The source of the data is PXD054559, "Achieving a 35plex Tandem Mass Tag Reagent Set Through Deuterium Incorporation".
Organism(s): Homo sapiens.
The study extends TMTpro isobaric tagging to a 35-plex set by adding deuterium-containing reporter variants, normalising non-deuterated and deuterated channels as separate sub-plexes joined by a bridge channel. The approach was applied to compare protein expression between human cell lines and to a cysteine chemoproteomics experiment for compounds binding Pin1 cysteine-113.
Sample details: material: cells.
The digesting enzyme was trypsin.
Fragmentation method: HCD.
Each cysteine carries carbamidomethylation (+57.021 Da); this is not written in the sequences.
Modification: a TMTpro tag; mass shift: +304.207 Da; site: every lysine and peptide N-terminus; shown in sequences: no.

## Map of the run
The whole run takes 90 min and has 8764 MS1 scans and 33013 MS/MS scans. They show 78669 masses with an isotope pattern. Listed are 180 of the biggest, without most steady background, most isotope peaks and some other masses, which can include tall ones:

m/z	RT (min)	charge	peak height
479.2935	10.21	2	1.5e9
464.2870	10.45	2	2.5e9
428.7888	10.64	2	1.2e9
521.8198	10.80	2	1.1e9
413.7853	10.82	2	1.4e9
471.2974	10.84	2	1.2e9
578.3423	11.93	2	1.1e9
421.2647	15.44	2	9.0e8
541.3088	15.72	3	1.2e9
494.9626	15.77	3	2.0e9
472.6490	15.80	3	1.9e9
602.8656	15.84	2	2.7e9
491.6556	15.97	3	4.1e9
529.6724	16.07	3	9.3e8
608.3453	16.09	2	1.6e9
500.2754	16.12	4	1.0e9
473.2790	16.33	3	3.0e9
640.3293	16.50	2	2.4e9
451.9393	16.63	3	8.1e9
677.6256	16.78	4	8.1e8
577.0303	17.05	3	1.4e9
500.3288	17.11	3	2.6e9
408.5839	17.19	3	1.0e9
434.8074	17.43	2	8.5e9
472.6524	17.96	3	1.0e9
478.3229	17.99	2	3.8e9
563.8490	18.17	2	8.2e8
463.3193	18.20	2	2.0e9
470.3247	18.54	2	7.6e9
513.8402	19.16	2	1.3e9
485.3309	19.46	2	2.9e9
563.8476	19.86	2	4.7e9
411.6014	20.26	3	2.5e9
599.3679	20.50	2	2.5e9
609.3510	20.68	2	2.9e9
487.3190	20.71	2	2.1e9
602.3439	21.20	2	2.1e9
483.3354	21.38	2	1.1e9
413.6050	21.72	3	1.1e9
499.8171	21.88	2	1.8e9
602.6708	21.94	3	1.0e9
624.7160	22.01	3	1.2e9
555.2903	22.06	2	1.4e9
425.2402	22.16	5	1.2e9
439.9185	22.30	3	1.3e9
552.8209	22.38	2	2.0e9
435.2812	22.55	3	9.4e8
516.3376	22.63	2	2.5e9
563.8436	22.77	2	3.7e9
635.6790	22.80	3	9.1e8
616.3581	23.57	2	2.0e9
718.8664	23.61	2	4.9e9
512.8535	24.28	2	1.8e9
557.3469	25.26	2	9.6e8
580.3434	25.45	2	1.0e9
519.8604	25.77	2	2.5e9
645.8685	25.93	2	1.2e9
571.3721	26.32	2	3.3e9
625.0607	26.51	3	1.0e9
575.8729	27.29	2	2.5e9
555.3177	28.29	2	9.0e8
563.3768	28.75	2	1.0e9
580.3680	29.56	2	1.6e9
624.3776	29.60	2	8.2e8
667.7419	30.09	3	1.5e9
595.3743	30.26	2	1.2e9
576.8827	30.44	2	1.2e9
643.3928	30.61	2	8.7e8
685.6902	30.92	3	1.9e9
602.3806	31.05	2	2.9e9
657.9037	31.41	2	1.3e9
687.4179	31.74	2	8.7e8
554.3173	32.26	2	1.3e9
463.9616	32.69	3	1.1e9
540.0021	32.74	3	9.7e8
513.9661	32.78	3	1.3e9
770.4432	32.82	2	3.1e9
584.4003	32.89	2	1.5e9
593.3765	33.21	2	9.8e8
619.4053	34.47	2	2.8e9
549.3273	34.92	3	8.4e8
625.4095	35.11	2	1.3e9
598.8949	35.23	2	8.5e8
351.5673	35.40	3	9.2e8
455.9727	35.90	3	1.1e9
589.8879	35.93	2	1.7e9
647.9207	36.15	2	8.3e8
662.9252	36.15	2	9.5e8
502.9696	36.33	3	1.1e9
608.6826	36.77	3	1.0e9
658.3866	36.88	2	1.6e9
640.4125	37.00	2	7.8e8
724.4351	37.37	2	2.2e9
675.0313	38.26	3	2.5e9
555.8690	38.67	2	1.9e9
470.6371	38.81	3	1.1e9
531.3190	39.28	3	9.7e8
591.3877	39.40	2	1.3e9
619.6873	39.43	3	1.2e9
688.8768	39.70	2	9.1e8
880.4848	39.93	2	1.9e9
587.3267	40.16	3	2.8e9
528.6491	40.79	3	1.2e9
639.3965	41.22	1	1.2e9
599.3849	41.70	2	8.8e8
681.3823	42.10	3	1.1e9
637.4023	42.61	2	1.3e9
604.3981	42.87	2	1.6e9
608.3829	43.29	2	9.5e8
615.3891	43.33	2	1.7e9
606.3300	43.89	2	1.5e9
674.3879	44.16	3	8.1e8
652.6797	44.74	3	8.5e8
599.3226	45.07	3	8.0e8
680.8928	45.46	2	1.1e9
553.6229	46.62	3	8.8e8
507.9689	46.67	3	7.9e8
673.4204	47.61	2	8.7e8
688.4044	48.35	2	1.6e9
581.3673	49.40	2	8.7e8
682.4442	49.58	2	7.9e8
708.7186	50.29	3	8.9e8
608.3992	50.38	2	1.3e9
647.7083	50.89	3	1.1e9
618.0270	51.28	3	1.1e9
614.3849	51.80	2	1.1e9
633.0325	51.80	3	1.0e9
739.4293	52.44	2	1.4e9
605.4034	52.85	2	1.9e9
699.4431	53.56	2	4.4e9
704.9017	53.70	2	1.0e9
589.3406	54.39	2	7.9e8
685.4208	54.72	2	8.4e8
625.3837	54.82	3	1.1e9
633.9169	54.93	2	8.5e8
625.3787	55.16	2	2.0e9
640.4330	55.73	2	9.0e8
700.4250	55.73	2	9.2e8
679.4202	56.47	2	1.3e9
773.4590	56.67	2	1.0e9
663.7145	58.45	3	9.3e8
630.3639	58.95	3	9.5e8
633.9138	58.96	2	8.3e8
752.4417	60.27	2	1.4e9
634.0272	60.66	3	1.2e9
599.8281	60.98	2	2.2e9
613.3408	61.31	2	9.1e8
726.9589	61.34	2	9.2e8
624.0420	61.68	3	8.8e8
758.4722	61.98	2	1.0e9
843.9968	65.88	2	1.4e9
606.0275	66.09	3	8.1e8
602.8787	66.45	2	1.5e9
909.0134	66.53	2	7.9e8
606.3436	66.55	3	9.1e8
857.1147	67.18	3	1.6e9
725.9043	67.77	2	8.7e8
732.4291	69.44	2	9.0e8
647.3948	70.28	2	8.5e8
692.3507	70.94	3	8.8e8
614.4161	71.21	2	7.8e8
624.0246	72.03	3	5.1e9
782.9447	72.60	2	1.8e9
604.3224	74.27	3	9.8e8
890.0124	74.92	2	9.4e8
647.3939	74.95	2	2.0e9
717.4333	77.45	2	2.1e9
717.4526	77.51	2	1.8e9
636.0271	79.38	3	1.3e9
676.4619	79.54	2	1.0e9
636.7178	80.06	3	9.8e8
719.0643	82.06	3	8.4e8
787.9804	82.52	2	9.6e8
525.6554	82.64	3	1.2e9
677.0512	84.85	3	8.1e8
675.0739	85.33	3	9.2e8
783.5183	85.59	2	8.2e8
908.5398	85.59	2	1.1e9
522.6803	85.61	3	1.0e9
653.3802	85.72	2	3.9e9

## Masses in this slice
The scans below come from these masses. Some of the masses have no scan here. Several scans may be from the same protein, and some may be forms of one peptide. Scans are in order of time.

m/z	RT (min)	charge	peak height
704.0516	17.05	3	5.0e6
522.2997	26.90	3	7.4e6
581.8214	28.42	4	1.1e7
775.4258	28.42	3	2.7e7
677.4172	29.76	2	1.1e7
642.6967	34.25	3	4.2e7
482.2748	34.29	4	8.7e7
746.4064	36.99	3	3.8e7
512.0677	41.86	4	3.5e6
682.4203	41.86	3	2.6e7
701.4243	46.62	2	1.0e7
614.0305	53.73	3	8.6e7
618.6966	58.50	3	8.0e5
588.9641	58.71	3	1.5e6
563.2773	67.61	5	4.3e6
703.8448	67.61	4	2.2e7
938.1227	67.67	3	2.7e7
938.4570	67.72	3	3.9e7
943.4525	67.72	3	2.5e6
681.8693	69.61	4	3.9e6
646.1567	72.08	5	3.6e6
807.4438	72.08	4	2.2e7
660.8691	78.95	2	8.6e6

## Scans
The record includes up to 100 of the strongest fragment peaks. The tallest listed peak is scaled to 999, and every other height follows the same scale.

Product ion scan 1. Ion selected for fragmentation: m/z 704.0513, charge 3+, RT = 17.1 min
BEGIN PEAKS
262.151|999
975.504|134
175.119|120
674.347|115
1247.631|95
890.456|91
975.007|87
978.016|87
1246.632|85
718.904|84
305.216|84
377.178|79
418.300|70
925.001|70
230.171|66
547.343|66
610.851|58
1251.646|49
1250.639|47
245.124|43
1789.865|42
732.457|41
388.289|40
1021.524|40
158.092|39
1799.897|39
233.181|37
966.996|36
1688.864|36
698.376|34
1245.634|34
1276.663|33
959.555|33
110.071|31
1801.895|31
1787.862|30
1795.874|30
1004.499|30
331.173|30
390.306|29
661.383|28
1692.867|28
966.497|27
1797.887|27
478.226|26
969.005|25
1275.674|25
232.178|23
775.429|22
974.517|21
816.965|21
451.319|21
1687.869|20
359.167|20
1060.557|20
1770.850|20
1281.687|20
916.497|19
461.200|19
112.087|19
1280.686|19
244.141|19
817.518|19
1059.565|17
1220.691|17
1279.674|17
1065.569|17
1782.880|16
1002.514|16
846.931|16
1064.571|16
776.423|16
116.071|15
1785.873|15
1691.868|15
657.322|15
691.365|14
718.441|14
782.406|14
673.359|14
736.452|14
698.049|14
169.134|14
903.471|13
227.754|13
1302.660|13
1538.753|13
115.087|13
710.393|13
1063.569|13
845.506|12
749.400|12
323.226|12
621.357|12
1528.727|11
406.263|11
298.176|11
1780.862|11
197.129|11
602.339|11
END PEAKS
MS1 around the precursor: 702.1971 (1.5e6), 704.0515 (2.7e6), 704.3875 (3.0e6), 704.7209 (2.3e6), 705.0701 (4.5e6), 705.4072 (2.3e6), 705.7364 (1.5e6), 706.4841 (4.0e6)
Peak annotations:
| m/z | ion |
|---|---|
| 175.119 | y(1) |
| 262.151 | y(2) |
| 377.178 | y(3) |
| 478.226 | y(4) |
| 674.347 | y(6) |
| 1220.691 | y(8) |
| 610.851 | y(8)^2 |
| 782.406 | y(11)^2 |
| 1692.867 | y(12) |
| 846.931 | y(12)^2 |
| 418.300 | b(1) |
| 547.343 | b(2) |
| 661.383 | b(3) |
| 775.429 | b(4) |
| 890.456 | b(5) |
| 1004.499 | b(6) |
| 718.904 | b(7)^2 |
| 816.965 | b(9)^2 |
| 925.001 | b(11)^2 |
| 158.092 | y(1)-17 |
| 244.141 | y(2)-18 |
| 245.124 | y(2)-17 |
| 359.167 | y(3)-18 |
| 461.200 | y(4)-17 |
| 657.322 | y(6)-17 |
| 602.339 | y(8)-17^2 |
| 710.393 | b(7)-17^2 |
| 916.497 | b(11)-17^2 |
| 390.306 | a(1) |
| 698.049 | precursor-18^3 |
| 698.376 | precursor-17^3 |
| 169.134 | internal PV-28 |
| 197.129 | internal PV |
| 298.176 | internal PVT |
| 776.423 | internal NDNK |
| 112.087 | imm. R-17 |
| 305.216 | intact tag |
Ranking:
- LENNDNKPVTN[Deamidated]SR, 99%

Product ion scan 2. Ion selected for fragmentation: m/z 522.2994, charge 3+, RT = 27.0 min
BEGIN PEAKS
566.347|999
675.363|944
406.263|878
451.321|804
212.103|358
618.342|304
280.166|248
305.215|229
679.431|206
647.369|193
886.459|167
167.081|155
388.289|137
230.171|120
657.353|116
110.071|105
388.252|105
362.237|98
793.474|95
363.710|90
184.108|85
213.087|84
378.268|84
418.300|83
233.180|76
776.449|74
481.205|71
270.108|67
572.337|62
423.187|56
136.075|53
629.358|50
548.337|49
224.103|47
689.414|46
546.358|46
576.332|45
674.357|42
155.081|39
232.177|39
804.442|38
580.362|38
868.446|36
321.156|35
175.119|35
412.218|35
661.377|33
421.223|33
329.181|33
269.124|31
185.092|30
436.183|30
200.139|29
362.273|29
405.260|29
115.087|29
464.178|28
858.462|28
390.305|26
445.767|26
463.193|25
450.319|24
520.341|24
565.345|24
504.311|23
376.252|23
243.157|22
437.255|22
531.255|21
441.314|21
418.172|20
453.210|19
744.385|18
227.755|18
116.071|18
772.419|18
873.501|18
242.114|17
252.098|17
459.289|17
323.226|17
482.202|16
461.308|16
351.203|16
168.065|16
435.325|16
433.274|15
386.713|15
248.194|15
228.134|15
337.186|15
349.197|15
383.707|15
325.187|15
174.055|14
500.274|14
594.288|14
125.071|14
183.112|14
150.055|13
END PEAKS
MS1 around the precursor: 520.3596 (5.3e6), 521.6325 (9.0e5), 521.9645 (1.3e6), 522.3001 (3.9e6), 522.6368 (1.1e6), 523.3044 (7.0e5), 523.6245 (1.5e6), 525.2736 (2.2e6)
Peak annotations:
| m/z | ion |
|---|---|
| 451.321 | y(1) |
| 566.347 | y(2) |
| 679.431 | y(3) |
| 793.474 | y(4) |
| 445.767 | y(5)^2 |
| 406.263 | b(1) |
| 618.342 | b(3) |
| 675.363 | b(4) |
| 772.419 | b(5) |
| 886.459 | b(6) |
| 548.337 | y(2)-18 |
| 776.449 | y(4)-17 |
| 873.501 | y(5)-17 |
| 437.255 | y(5)-17^2 |
| 657.353 | b(4)-18 |
| 868.446 | b(6)-18 |
| 378.268 | a(1) |
| 647.369 | a(4) |
| 858.462 | a(6) |
| 155.081 | internal GP |
| 184.108 | internal PN-28 |
| 185.092 | internal PN[Deamidated]-28 |
| 200.139 | internal NI-28 |
| 212.103 | internal PN |
| 213.087 | internal PN[Deamidated] |
| 228.134 | internal NI |
| 269.124 | internal GPN |
| 270.108 | internal PN[Deamidated]G |
| 325.187 | internal PNI |
| 481.205 | internal PN[Deamidated]GPN |
| 594.288 | internal PN[Deamidated]GPNI |
| 305.215 | intact tag |
Ranking:
- TPN[Deamidated]GPNIDK, 98%

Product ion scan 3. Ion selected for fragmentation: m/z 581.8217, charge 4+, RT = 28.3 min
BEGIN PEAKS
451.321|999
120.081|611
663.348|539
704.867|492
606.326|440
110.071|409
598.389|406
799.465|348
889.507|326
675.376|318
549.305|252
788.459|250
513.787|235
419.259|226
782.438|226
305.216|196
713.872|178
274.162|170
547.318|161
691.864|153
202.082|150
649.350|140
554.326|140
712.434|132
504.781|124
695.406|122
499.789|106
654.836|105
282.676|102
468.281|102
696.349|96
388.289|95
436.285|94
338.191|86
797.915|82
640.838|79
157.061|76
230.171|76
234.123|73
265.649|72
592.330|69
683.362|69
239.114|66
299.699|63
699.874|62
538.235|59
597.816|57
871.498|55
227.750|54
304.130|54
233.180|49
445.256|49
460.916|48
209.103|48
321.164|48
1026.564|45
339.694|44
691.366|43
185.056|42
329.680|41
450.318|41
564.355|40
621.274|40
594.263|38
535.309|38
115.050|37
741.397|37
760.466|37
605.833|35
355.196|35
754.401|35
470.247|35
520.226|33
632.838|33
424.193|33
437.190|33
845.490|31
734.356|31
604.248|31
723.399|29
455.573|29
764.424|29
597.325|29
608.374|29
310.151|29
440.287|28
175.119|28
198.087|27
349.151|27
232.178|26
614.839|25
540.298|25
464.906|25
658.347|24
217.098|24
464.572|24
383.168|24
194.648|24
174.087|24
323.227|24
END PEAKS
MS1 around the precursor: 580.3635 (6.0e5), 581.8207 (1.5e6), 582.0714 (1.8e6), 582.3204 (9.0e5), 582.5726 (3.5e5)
Peak annotations:
| m/z | ion |
|---|---|
| 451.321 | y(1) |
| 598.389 | y(2) |
| 299.699 | y(2)^2 |
| 712.434 | y(3) |
| 799.465 | y(4) |
| 419.259 | b(1) |
| 547.318 | b(2) |
| 675.376 | b(3) |
| 788.459 | b(4) |
| 889.507 | b(5) |
| 1026.564 | b(6) |
| 513.787 | b(6)^2 |
| 549.305 | b(7)^2 |
| 606.326 | b(8)^2 |
| 663.348 | b(9)^2 |
| 713.872 | b(10)^2 |
| 695.406 | y(3)-17 |
| 782.438 | y(4)-17 |
| 658.347 | b(3)-17 |
| 871.498 | b(5)-18 |
| 504.781 | b(6)-18^2 |
| 540.298 | b(7)-18^2 |
| 597.325 | b(8)-18^2 |
| 597.816 | b(8)-17^2 |
| 654.836 | b(9)-17^2 |
| 704.867 | b(10)-18^2 |
| 754.401 | b(11)-18^2 |
| 797.915 | b(12)-18^2 |
| 760.466 | a(4) |
| 174.087 | internal SN-28 |
| 202.082 | internal SN |
| 209.103 | internal HA |
| 239.114 | internal TH |
| 310.151 | internal THA |
| 349.151 | internal SNF |
| 424.193 | internal THAN |
| 437.190 | internal HANN |
| 110.071 | imm. H |
| 120.081 | imm. F |
| 305.216 | intact tag |
Ranking:
- NQQITHANNTVSNFK, 99%

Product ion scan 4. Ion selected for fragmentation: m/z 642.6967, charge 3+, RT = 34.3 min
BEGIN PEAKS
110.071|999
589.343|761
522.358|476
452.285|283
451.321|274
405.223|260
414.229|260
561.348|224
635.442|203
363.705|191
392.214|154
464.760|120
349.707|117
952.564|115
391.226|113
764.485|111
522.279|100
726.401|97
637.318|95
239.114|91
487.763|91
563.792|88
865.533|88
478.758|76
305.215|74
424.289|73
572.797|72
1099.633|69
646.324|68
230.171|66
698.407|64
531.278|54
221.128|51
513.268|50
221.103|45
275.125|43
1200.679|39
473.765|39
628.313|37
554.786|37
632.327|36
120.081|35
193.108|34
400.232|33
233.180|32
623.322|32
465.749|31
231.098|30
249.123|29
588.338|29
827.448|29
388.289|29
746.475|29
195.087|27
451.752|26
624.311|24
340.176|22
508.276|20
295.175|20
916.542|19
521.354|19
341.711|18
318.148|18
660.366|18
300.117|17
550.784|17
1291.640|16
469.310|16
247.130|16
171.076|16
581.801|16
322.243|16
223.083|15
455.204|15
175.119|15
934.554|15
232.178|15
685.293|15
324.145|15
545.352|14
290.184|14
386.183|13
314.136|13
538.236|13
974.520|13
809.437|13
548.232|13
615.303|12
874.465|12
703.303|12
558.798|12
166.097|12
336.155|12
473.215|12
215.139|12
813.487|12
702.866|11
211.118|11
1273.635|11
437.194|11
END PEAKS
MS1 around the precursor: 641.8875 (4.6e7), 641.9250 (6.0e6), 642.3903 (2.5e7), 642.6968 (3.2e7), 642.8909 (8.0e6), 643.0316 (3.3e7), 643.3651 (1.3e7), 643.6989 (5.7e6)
Peak annotations:
| m/z | ion |
|---|---|
| 451.321 | y(1) |
| 522.358 | y(2) |
| 635.442 | y(3) |
| 764.485 | y(4) |
| 865.533 | y(5) |
| 952.564 | y(6) |
| 1099.633 | y(7) |
| 1200.679 | y(8) |
| 452.285 | b(1) |
| 589.343 | b(2) |
| 295.175 | b(2)^2 |
| 726.401 | b(3) |
| 363.705 | b(3)^2 |
| 827.448 | b(4) |
| 414.229 | b(4)^2 |
| 974.520 | b(5) |
| 487.763 | b(5)^2 |
| 531.278 | b(6)^2 |
| 581.801 | b(7)^2 |
| 1291.640 | b(8) |
| 646.324 | b(8)^2 |
| 702.866 | b(9)^2 |
| 746.475 | y(4)-18 |
| 934.554 | y(6)-18 |
| 660.366 | y(9)-18^2 |
| 809.437 | b(4)-18 |
| 405.223 | b(4)-18^2 |
| 478.758 | b(5)-18^2 |
| 522.279 | b(6)-18^2 |
| 572.797 | b(7)-18^2 |
| 1273.635 | b(8)-18 |
| 637.318 | b(8)-18^2 |
| 424.289 | a(1) |
| 561.348 | a(2) |
| 698.407 | a(3) |
| 211.118 | internal HT-28 |
| 221.103 | internal HT-18 |
| 221.128 | internal TF-28 |
| 231.098 | internal TE |
| 239.114 | internal HT |
| 247.130 | internal HH-28 |
| 249.123 | internal TF |
| 275.125 | internal HH |
| 336.155 | internal TFS |
| 386.183 | internal HTF |
| 473.215 | internal HTFS |
| 110.071 | imm. H |
| 120.081 | imm. F |
| 305.215 | intact tag |
Ranking:
- FHHTFSTEIAK, 99%

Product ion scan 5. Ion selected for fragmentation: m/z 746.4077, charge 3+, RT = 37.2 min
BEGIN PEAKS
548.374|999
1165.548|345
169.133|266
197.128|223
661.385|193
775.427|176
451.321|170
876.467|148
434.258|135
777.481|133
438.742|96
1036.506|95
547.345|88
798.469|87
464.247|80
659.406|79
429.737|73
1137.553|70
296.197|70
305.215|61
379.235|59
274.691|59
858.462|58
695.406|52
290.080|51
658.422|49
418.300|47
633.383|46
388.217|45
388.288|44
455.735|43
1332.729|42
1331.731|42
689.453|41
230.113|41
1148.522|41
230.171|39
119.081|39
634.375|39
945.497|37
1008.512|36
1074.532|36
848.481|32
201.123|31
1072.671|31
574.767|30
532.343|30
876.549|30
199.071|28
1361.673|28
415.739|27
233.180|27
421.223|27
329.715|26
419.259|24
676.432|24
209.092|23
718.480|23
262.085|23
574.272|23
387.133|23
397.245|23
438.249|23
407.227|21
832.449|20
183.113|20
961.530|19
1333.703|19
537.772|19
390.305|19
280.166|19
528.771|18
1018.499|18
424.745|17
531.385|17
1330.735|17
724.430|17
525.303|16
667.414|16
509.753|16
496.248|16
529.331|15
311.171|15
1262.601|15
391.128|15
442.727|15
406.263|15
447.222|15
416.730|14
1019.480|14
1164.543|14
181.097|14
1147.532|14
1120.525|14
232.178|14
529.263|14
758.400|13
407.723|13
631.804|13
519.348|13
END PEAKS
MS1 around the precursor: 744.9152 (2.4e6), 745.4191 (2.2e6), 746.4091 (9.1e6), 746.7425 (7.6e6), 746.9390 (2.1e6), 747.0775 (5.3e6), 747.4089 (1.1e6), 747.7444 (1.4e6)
Peak annotations:
| m/z | ion |
|---|---|
| 451.321 | y(1) |
| 548.374 | y(2) |
| 274.691 | y(2)^2 |
| 676.432 | y(3) |
| 777.481 | y(4) |
| 876.549 | y(5) |
| 1072.671 | y(7) |
| 434.258 | b(1) |
| 547.345 | b(2) |
| 661.385 | b(3) |
| 775.427 | b(4) |
| 1036.506 | b(6) |
| 1165.548 | b(7) |
| 1262.601 | b(8) |
| 1361.673 | b(9) |
| 658.422 | y(3)-18 |
| 659.406 | y(3)-17 |
| 529.331 | b(2)-18 |
| 758.400 | b(4)-17 |
| 858.462 | b(5)-18 |
| 1018.499 | b(6)-18 |
| 1019.480 | b(6)-17 |
| 1147.532 | b(7)-18 |
| 1148.522 | b(7)-17 |
| 406.263 | a(1) |
| 519.348 | a(2) |
| 1008.512 | a(6) |
| 1137.553 | a(7) |
| 169.133 | internal PV-28 |
| 183.113 | internal VT-18 |
| 197.128 | internal PV |
| 201.123 | internal VT |
| 230.113 | internal TQ |
| 262.085 | internal TC |
| 290.080 | internal CE |
| 296.197 | internal PVV |
| 387.133 | internal CEP |
| 391.128 | internal TCE |
| 397.245 | internal PVVT |
| 525.303 | internal PVVTQ |
| 305.215 | intact tag |
Ranking:
- ELNNTCEPVVTQPK, 99%

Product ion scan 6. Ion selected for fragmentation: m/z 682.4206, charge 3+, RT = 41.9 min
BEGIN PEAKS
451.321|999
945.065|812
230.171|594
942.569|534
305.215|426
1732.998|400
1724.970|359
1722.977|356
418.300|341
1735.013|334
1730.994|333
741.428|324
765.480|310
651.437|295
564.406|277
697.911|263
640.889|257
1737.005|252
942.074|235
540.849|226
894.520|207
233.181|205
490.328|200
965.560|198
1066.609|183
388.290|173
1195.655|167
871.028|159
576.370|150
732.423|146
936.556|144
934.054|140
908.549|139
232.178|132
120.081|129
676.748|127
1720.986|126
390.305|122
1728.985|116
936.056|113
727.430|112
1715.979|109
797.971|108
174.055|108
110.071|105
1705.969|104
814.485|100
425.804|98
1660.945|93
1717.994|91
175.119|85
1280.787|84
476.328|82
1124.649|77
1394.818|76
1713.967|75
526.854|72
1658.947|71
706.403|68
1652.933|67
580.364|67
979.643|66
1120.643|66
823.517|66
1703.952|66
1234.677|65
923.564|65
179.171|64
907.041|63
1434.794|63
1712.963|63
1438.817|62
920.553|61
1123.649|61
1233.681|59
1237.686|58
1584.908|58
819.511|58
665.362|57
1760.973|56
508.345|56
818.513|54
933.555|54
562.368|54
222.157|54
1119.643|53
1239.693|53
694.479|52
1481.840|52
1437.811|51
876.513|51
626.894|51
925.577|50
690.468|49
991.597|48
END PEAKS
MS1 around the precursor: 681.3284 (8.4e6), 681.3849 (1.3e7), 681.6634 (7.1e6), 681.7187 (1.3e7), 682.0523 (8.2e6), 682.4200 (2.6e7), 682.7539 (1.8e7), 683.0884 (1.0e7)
Peak annotations:
| m/z | ion |
|---|---|
| 451.321 | y(1) |
| 564.406 | y(2) |
| 651.437 | y(3) |
| 765.480 | y(4) |
| 894.520 | y(5) |
| 965.560 | y(6) |
| 1066.609 | y(7) |
| 1195.655 | y(8) |
| 814.485 | y(9)^2 |
| 418.300 | b(1) |
| 425.804 | b(2)^2 |
| 979.643 | b(3) |
| 490.328 | b(3)^2 |
| 540.849 | b(4)^2 |
| 576.370 | b(5)^2 |
| 640.889 | b(6)^2 |
| 1394.818 | b(7) |
| 697.911 | b(7)^2 |
| 1481.840 | b(8) |
| 741.428 | b(8)^2 |
| 797.971 | b(9)^2 |
| 876.513 | y(5)-18 |
| 732.423 | b(8)-18^2 |
| 390.305 | a(1) |
| 676.748 | precursor-17^3 |
| 305.215 | intact tag |
Ranking:
- LKETAENSLK, 99%

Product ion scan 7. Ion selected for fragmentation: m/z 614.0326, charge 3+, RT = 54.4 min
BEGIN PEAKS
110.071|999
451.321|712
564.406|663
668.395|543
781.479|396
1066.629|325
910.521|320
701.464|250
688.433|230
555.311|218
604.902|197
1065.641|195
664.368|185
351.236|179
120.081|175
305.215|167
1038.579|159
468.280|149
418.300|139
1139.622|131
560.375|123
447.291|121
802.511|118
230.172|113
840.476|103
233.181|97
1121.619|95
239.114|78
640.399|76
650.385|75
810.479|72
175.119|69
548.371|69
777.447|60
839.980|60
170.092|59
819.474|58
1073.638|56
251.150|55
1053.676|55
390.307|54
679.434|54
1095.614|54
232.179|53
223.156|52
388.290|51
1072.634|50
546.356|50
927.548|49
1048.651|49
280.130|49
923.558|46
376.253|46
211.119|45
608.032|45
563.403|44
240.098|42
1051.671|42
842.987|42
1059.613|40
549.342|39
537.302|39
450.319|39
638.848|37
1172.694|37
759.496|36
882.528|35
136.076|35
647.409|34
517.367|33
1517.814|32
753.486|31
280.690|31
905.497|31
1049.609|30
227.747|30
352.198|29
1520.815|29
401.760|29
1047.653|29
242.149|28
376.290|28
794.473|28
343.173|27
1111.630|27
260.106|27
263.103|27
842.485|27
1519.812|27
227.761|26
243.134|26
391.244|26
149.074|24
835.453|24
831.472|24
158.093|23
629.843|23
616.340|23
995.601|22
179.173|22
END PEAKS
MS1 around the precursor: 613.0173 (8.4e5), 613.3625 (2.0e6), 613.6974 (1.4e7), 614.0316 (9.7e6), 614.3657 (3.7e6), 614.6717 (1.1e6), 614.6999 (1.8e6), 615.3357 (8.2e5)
Peak annotations:
| m/z | ion |
|---|---|
| 451.321 | y(1) |
| 564.406 | y(2) |
| 701.464 | y(3) |
| 351.236 | y(3)^2 |
| 802.511 | y(4) |
| 401.760 | y(4)^2 |
| 1059.613 | y(6) |
| 1172.694 | y(7) |
| 468.280 | b(1) |
| 555.311 | b(2) |
| 668.395 | b(3) |
| 781.479 | b(4) |
| 910.521 | b(5) |
| 1038.579 | b(6) |
| 1139.622 | b(7) |
| 638.848 | b(8)^2 |
| 537.302 | b(2)-18 |
| 650.385 | b(3)-18 |
| 1121.619 | b(7)-18 |
| 629.843 | b(8)-18^2 |
| 640.399 | a(3) |
| 753.486 | a(4) |
| 882.528 | a(5) |
| 1111.630 | a(7) |
| 608.032 | precursor-18^3 |
| 211.119 | internal TH-28 |
| 223.156 | internal HL-28 |
| 239.114 | internal TH |
| 243.134 | internal LE |
| 251.150 | internal HL |
| 352.198 | internal THL |
| 110.071 | imm. H |
| 136.076 | imm. Y |
| 305.215 | intact tag |
Ranking:
- YSLLEQTHLK, 99%

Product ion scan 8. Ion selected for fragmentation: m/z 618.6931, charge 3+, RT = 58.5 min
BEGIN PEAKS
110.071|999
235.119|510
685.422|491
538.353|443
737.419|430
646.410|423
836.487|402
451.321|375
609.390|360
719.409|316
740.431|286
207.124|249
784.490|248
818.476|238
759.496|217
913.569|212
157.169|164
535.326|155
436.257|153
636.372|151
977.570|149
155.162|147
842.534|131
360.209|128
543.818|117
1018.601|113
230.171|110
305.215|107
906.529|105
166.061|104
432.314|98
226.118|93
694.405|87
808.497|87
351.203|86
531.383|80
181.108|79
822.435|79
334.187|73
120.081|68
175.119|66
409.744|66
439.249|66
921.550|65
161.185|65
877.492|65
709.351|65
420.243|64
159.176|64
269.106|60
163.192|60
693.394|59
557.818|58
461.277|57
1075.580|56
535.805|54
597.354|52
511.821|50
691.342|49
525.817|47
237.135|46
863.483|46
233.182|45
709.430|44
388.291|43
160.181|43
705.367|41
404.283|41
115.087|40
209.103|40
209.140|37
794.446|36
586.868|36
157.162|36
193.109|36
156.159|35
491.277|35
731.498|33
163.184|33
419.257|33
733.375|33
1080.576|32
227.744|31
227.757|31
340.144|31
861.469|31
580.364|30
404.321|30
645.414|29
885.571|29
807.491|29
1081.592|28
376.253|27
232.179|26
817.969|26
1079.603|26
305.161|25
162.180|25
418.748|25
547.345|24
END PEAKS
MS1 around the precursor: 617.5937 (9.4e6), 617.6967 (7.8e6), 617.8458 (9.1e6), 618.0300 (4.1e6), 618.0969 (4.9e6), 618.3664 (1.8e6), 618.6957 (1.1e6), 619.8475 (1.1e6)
Peak annotations:
| m/z | ion |
|---|---|
| 451.321 | y(1) |
| 538.353 | y(2) |
| 685.422 | y(3) |
| 784.490 | y(4) |
| 921.550 | y(5) |
| 461.277 | y(5)^2 |
| 1018.601 | y(6) |
| 436.257 | b(1) |
| 535.326 | b(2) |
| 636.372 | b(3) |
| 737.419 | b(4) |
| 836.487 | b(5) |
| 535.805 | b(7)^2 |
| 719.409 | b(4)-18 |
| 818.476 | b(5)-18 |
| 709.430 | a(4) |
| 808.497 | a(5) |
| 207.124 | internal PH-28 |
| 209.140 | internal HV-28 |
| 235.119 | internal PH |
| 237.135 | internal HV |
| 334.187 | internal VPH |
| 110.071 | imm. H |
| 120.081 | imm. F |
| 305.215 | intact tag |
Ranking:
- MVTTVPHVFSK, 90%

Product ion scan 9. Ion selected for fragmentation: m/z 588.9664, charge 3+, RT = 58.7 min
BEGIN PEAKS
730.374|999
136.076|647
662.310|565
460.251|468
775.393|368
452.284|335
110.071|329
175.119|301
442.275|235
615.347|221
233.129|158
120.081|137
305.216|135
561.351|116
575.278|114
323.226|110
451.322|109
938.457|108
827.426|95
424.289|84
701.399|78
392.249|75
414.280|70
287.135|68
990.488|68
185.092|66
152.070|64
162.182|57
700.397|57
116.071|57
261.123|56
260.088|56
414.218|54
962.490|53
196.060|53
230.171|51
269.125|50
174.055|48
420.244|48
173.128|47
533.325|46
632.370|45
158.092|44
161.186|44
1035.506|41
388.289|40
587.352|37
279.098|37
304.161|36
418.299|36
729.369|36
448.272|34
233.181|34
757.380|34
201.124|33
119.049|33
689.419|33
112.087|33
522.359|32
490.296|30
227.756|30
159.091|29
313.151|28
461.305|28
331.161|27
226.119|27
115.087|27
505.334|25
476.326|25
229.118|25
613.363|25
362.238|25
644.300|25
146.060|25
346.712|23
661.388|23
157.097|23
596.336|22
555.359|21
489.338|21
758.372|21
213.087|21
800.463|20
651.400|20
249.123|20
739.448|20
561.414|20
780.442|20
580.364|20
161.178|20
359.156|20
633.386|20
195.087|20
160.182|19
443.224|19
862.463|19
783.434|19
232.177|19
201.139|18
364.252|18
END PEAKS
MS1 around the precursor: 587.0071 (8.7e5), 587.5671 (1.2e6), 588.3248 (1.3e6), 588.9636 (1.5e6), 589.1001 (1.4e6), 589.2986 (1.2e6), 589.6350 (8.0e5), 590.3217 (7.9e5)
Peak annotations:
| m/z | ion |
|---|---|
| 175.119 | y(1) |
| 304.161 | y(2) |
| 460.251 | y(4) |
| 575.278 | y(5) |
| 662.310 | y(6) |
| 775.393 | y(7) |
| 938.457 | y(8) |
| 1035.506 | y(9) |
| 452.284 | b(1) |
| 615.347 | b(2) |
| 730.374 | b(3) |
| 827.426 | b(4) |
| 990.488 | b(5) |
| 158.092 | y(1)-17 |
| 287.135 | y(2)-17 |
| 443.224 | y(4)-17 |
| 644.300 | y(6)-18 |
| 757.380 | y(7)-18 |
| 758.372 | y(7)-17 |
| 424.289 | a(1) |
| 587.352 | a(2) |
| 962.490 | a(5) |
| 157.097 | internal GV |
| 173.128 | internal LS-28 |
| 185.092 | internal DP-28 |
| 201.124 | internal LS |
| 213.087 | internal DP |
| 229.118 | internal VE |
| 233.129 | internal PY-28 |
| 260.088 | internal SDG |
| 261.123 | internal PY |
| 279.098 | internal YD |
| 359.156 | internal SDGV |
| 112.087 | imm. R-17 |
| 120.081 | imm. F |
| 136.076 | imm. Y |
| 305.216 | intact tag |
Ranking:
- FYDPYLSDGVER, 99%

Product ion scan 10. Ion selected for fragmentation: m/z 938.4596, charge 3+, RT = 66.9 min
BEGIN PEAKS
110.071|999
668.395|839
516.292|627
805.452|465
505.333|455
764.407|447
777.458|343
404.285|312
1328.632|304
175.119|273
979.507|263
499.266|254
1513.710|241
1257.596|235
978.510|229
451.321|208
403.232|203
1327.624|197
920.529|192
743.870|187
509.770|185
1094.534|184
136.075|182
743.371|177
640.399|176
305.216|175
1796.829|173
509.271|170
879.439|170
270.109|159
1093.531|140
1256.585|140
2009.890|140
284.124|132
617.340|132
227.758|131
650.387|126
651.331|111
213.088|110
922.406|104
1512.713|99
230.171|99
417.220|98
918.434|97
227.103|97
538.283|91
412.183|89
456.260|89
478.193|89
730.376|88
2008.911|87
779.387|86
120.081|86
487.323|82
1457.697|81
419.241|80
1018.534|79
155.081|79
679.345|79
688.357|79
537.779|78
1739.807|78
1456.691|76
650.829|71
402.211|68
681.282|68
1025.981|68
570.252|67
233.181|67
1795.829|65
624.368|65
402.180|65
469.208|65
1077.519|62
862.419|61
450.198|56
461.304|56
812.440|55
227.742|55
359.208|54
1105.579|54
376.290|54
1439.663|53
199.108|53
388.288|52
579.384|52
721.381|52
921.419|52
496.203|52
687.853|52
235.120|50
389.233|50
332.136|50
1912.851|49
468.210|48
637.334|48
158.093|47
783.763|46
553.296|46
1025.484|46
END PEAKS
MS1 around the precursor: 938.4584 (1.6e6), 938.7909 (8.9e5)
Peak annotations:
| m/z | ion |
|---|---|
| 175.119 | y(1) |
| 419.241 | y(3) |
| 516.292 | y(4) |
| 617.340 | y(5) |
| 764.407 | y(6) |
| 879.439 | y(7) |
| 978.510 | y(8) |
| 1093.531 | y(9) |
| 1256.585 | y(10) |
| 1327.624 | y(11) |
| 1456.691 | y(12) |
| 1513.710 | y(13) |
| 1739.807 | y(15) |
| 1796.829 | y(16) |
| 2008.911 | y(18) |
| 404.285 | b(1) |
| 505.333 | b(2) |
| 668.395 | b(3) |
| 805.452 | b(4) |
| 403.232 | b(4)^2 |
| 509.271 | b(6)^2 |
| 537.779 | b(7)^2 |
| 650.829 | b(9)^2 |
| 679.345 | b(10)^2 |
| 743.870 | b(11)^2 |
| 779.387 | b(12)^2 |
| 918.434 | b(14)^2 |
| 1025.484 | b(16)^2 |
| 158.093 | y(1)-17 |
| 402.211 | y(3)-17 |
| 499.266 | y(4)-17 |
| 862.419 | y(7)-17 |
| 1439.663 | y(12)-17 |
| 487.323 | b(2)-18 |
| 650.387 | b(3)-18 |
| 376.290 | a(1) |
| 640.399 | a(3) |
| 777.458 | a(4) |
| 155.081 | internal GP |
| 199.108 | internal TP |
| 213.088 | internal PD |
| 227.103 | internal PE |
| 235.120 | internal HP |
| 270.109 | internal PDG |
| 284.124 | internal GPE |
| 402.180 | internal TYH |
| 496.203 | internal PDGPE |
| 110.071 | imm. H |
| 120.081 | imm. F |
| 136.075 | imm. Y |
| 305.216 | intact tag |
| 509.770 | b(6)^2 iso1 |
| 538.283 | b(7)^2 iso1 |
| 651.331 | b(9)^2 iso1 |
| 979.507 | y(8) iso1 |
| 1025.981 | b(16)^2 iso1 |
| 1094.534 | y(9) iso1 |
| 1328.632 | y(11) iso1 |
| 1457.697 | y(12) iso1 |
Ranking:
- VTYHPDGPEGQ[Deamidated]AYDVDFTPPFR, 55%
- VTYHPDGPEGQAYDVDFTPPFR with an M+1 precursor, 30%
- something unlisted, 15%
The extra dalton could be deamidation or an isotope peak.

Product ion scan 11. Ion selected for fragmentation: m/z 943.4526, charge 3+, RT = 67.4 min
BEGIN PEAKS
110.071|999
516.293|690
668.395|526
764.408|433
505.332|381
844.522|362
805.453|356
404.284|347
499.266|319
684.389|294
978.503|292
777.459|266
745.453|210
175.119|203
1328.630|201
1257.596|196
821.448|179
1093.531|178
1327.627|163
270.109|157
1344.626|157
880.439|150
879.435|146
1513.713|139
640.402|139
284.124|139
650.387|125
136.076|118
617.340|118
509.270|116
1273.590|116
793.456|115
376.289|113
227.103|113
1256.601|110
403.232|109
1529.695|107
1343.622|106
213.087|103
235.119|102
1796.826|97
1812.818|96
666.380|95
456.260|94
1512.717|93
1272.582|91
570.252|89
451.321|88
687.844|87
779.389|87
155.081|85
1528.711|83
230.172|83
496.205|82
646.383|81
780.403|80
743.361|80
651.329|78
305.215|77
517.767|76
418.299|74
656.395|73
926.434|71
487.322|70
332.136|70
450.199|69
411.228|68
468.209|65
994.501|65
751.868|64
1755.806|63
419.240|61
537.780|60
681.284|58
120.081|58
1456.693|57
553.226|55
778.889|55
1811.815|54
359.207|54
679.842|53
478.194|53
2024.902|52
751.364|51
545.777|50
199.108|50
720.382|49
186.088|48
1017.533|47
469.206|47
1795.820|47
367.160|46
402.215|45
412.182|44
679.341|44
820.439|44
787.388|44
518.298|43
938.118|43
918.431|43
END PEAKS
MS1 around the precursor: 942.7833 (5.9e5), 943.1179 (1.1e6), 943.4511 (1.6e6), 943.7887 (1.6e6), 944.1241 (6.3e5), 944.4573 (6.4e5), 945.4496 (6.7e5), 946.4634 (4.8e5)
Peak annotations: none
Ranking: unidentified

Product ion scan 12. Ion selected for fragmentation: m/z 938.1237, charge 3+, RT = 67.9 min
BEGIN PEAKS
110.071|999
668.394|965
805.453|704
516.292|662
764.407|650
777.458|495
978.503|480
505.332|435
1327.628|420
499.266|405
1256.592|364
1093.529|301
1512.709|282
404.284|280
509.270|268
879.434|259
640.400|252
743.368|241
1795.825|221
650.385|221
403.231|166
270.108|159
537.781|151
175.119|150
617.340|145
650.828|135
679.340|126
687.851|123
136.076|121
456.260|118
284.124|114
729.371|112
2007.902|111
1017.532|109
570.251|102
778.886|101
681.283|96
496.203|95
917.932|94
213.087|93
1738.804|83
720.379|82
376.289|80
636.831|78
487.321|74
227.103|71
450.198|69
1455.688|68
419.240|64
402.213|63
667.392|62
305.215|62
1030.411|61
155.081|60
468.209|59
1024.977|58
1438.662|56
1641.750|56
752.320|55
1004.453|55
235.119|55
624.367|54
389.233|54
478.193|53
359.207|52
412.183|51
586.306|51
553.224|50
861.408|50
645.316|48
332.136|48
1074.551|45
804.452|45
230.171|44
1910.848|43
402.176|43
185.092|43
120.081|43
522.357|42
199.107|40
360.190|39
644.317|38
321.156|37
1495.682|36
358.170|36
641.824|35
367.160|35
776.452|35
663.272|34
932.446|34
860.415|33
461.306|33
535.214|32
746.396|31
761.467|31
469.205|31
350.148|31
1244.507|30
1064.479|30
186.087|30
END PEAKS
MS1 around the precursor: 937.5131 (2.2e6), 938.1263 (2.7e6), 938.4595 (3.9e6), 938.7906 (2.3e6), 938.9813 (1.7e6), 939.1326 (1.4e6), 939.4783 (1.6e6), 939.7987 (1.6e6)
Peak annotations:
| m/z | ion |
|---|---|
| 175.119 | y(1) |
| 419.240 | y(3) |
| 516.292 | y(4) |
| 617.340 | y(5) |
| 764.407 | y(6) |
| 879.434 | y(7) |
| 978.503 | y(8) |
| 1093.529 | y(9) |
| 1256.592 | y(10) |
| 1327.628 | y(11) |
| 1455.688 | y(12) |
| 1512.709 | y(13) |
| 1641.750 | y(14) |
| 1738.804 | y(15) |
| 1795.825 | y(16) |
| 1910.848 | y(17) |
| 2007.902 | y(18) |
| 1004.453 | y(18)^2 |
| 404.284 | b(1) |
| 505.332 | b(2) |
| 668.394 | b(3) |
| 805.453 | b(4) |
| 403.231 | b(4)^2 |
| 1017.532 | b(6) |
| 509.270 | b(6)^2 |
| 1074.551 | b(7) |
| 537.781 | b(7)^2 |
| 586.306 | b(8)^2 |
| 650.828 | b(9)^2 |
| 679.340 | b(10)^2 |
| 743.368 | b(11)^2 |
| 778.886 | b(12)^2 |
| 860.415 | b(13)^2 |
| 917.932 | b(14)^2 |
| 1024.977 | b(16)^2 |
| 402.213 | y(3)-17 |
| 499.266 | y(4)-17 |
| 746.396 | y(6)-18 |
| 1438.662 | y(12)-17 |
| 1495.682 | y(13)-17 |
| 1064.479 | y(19)-17^2 |
| 487.321 | b(2)-18 |
| 650.385 | b(3)-18 |
| 641.824 | b(9)-18^2 |
| 376.289 | a(1) |
| 640.400 | a(3) |
| 777.458 | a(4) |
| 932.446 | precursor-17^3 |
| 155.081 | internal GP |
| 185.092 | internal PD-28 |
| 186.087 | internal GQ |
| 199.107 | internal TP |
| 213.087 | internal PD |
| 227.103 | internal PE |
| 235.119 | internal HP |
| 270.108 | internal PDG |
| 284.124 | internal GPE |
| 350.148 | internal HPD |
| 367.160 | internal PDGP |
| 402.176 | internal TYH |
| 412.183 | internal PEGQ |
| 478.193 | internal QAYD |
| 496.203 | internal PDGPE |
| 553.224 | internal PDGPEG |
| 110.071 | imm. H |
| 120.081 | imm. F |
| 136.076 | imm. Y |
| 305.215 | intact tag |
Ranking:
- VTYHPDGPEGQAYDVDFTPPFR, 99%

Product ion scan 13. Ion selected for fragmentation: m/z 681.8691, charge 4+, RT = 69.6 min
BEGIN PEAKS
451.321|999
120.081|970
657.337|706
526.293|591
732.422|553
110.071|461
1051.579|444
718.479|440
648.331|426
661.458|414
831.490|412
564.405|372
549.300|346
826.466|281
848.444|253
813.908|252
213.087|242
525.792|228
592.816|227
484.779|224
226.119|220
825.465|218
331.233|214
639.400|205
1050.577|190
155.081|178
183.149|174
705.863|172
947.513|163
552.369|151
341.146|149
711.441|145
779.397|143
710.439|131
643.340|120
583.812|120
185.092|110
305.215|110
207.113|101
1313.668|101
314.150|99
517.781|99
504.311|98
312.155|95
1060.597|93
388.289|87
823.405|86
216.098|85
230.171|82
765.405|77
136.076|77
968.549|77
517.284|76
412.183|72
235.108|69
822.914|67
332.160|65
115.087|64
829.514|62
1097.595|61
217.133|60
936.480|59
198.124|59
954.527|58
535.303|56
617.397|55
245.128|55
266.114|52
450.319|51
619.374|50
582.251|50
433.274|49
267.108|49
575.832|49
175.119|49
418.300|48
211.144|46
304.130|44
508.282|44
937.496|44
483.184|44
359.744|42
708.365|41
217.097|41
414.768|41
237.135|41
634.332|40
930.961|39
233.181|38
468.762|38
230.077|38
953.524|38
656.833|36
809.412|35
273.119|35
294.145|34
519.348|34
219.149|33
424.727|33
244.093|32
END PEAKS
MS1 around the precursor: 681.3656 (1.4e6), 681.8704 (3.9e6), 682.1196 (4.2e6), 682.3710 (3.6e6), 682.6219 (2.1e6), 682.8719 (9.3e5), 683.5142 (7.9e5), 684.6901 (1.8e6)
Peak annotations:
| m/z | ion |
|---|---|
| 451.321 | y(1) |
| 564.405 | y(2) |
| 661.458 | y(3) |
| 331.233 | y(3)^2 |
| 718.479 | y(4) |
| 359.744 | y(4)^2 |
| 433.274 | b(2) |
| 504.311 | b(3) |
| 617.397 | b(4) |
| 732.422 | b(5) |
| 831.490 | b(6) |
| 968.549 | b(7) |
| 484.779 | b(7)^2 |
| 1097.595 | b(8) |
| 549.300 | b(8)^2 |
| 592.816 | b(9)^2 |
| 1313.668 | b(10) |
| 657.337 | b(10)^2 |
| 705.863 | b(11)^2 |
| 779.397 | b(12)^2 |
| 822.914 | b(13)^2 |
| 829.514 | y(5)-17 |
| 575.832 | y(8)-17^2 |
| 583.812 | b(9)-18^2 |
| 648.331 | b(10)-18^2 |
| 813.908 | b(13)-18^2 |
| 930.961 | b(15)-18^2 |
| 155.081 | internal GP |
| 183.149 | internal PL-28 |
| 207.113 | internal FS-28 |
| 211.144 | internal PL |
| 216.098 | internal SQ |
| 217.097 | internal FS-18 |
| 217.133 | internal PF-28 |
| 235.108 | internal FS |
| 237.135 | internal VH |
| 245.128 | internal PF |
| 267.108 | internal HE |
| 273.119 | internal SQG |
| 314.150 | internal PFS-18 |
| 332.160 | internal PFS |
| 483.184 | internal HESE |
| 110.071 | imm. H |
| 120.081 | imm. F |
| 305.215 | intact tag |
Ranking:
- GAALDVHESEPFSFSQGPLK, 99%

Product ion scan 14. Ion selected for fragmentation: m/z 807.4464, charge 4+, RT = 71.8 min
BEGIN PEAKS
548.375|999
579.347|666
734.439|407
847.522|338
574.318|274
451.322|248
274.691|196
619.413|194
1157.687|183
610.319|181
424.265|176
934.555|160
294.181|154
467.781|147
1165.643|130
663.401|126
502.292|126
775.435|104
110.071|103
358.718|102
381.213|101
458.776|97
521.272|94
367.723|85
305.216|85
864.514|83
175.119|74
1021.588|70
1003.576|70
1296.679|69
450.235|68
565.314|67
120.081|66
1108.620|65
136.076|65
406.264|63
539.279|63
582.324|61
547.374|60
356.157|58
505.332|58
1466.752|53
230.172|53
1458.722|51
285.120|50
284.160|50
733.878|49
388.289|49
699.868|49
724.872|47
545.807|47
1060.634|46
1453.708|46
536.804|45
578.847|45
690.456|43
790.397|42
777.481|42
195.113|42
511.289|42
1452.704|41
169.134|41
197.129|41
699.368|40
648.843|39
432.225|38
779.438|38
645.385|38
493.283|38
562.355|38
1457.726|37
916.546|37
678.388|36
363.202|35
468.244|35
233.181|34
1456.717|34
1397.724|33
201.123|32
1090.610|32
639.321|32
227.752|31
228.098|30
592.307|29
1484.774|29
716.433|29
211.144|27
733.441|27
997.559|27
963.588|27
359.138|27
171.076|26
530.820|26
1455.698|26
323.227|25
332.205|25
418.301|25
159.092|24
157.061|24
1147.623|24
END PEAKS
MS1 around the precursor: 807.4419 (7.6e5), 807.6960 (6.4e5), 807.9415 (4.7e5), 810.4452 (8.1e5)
Peak annotations:
| m/z | ion |
|---|---|
| 451.322 | y(1) |
| 548.375 | y(2) |
| 274.691 | y(2)^2 |
| 619.413 | y(3) |
| 690.456 | y(4) |
| 777.481 | y(5) |
| 864.514 | y(6) |
| 963.588 | y(7) |
| 1060.634 | y(8) |
| 530.820 | y(8)^2 |
| 1157.687 | y(9) |
| 579.347 | y(9)^2 |
| 406.264 | b(1) |
| 505.332 | b(2) |
| 562.355 | b(3) |
| 663.401 | b(4) |
| 734.439 | b(5) |
| 847.522 | b(6) |
| 934.555 | b(7) |
| 1021.588 | b(8) |
| 1108.620 | b(9) |
| 1165.643 | b(10) |
| 1296.679 | b(11) |
| 1397.724 | b(12) |
| 1484.774 | b(13) |
| 645.385 | b(4)-18 |
| 716.433 | b(5)-18 |
| 916.546 | b(7)-18 |
| 1003.576 | b(8)-18 |
| 1090.610 | b(9)-18 |
| 1147.623 | b(10)-18 |
| 1466.752 | b(13)-18 |
| 169.134 | internal VP-28 |
| 195.113 | internal PP |
| 197.129 | internal VP |
| 201.123 | internal LS |
| 284.160 | internal SVP |
| 294.181 | internal VPP |
| 381.213 | internal SVPP |
| 468.244 | internal PPVSS |
| 305.216 | intact tag |
Ranking:
- TVGTALSSSGMTSIATNSVPPVSSAAPK, 99%

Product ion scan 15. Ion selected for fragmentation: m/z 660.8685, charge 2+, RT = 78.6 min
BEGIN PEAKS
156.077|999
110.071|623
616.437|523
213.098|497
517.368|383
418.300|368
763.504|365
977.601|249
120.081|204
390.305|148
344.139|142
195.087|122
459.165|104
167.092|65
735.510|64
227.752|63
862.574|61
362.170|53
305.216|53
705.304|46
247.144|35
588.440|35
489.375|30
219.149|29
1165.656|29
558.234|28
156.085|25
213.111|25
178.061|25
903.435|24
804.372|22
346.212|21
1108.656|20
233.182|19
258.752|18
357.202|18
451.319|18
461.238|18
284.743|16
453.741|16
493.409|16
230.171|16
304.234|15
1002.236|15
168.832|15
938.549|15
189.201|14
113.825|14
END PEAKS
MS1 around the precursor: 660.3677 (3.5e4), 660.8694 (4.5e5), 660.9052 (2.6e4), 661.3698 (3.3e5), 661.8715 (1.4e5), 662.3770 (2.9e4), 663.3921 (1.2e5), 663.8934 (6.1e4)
Peak annotations:
| m/z | ion |
|---|---|
| 156.077 | y(1) |
| 213.098 | y(2) |
| 344.139 | y(3) |
| 459.165 | y(4) |
| 558.234 | y(5) |
| 705.304 | y(6) |
| 804.372 | y(7) |
| 903.435 | y(8) |
| 418.300 | b(1) |
| 517.368 | b(2) |
| 616.437 | b(3) |
| 763.504 | b(4) |
| 862.574 | b(5) |
| 977.601 | b(6) |
| 1165.656 | b(8) |
| 195.087 | y(2)-18 |
| 390.305 | a(1) |
| 489.375 | a(2) |
| 588.440 | a(3) |
| 735.510 | a(4) |
| 219.149 | internal VF-28 |
| 247.144 | internal VF |
| 346.212 | internal VVF |
| 362.170 | internal FVD |
| 461.238 | internal VFVD |
| 110.071 | imm. H |
| 120.081 | imm. F |
| 305.216 | intact tag |
Ranking:
- IVVFVDMGH, 99%

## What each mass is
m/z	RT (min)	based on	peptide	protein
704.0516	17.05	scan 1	LENNDNKPVTN[Deamidated]SR	YTHDF3 (or a close relative)
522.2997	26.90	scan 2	TPN[Deamidated]GPNIDK	HSPH1
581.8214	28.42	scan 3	NQQITHANNTVSNFK	HSPH1
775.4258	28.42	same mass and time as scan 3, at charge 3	NQQITHANNTVSNFK	HSPH1
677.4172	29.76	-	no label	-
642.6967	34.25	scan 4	FHHTFSTEIAK	PDIA4
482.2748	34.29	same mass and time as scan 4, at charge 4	FHHTFSTEIAK	PDIA4
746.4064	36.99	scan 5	ELNNTCEPVVTQPK	HSPH1
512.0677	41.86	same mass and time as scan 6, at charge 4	LKETAENSLK	HSPH1
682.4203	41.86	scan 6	LKETAENSLK	HSPH1
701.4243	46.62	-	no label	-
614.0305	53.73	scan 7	YSLLEQTHLK	HSPH1
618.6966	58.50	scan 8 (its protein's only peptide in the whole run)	MVTTVPHVFSK	MAP3K1 (rests on one peptide)
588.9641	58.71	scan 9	FYDPYLSDGVER	CTBP1
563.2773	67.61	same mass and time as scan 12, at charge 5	VTYHPDGPEGQAYDVDFTPPFR	KARS1
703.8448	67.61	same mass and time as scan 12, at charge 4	VTYHPDGPEGQAYDVDFTPPFR	KARS1
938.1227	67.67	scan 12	VTYHPDGPEGQAYDVDFTPPFR	KARS1
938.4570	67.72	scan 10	VTYHPDGPEGQ[Deamidated]AYDVDFTPPFR (uncertain)	KARS1
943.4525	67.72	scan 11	no label	-
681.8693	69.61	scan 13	GAALDVHESEPFSFSQGPLK	CTBP1
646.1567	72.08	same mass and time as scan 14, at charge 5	TVGTALSSSGMTSIATNSVPPVSSAAPK	YTHDF3
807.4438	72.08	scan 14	TVGTALSSSGMTSIATNSVPPVSSAAPK	YTHDF3
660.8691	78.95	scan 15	IVVFVDMGH	HSPH1

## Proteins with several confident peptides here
- Scans 1 and 14: 2 peptides of YTH domain-containing family protein 3 (YTHDF3, Q7Z739). These scans cover residues 207-234 and 521-533 of its 585 residues. 1 of the peptides could also come from a close relative.
- Scans 2, 3, 5, 6, 7 and 15: 6 peptides of Heat shock protein 105 kDa (HSPH1, Q92598). These scans cover residues 54-68, 125-134, 197-205, 322-331, 791-804 and 815-823 of its 858 residues.
- Scans 9 and 13: 2 peptides of C-terminal-binding protein 1 (CTBP1, Q13363). These scans cover residues 202-213 and 286-305 of its 440 residues.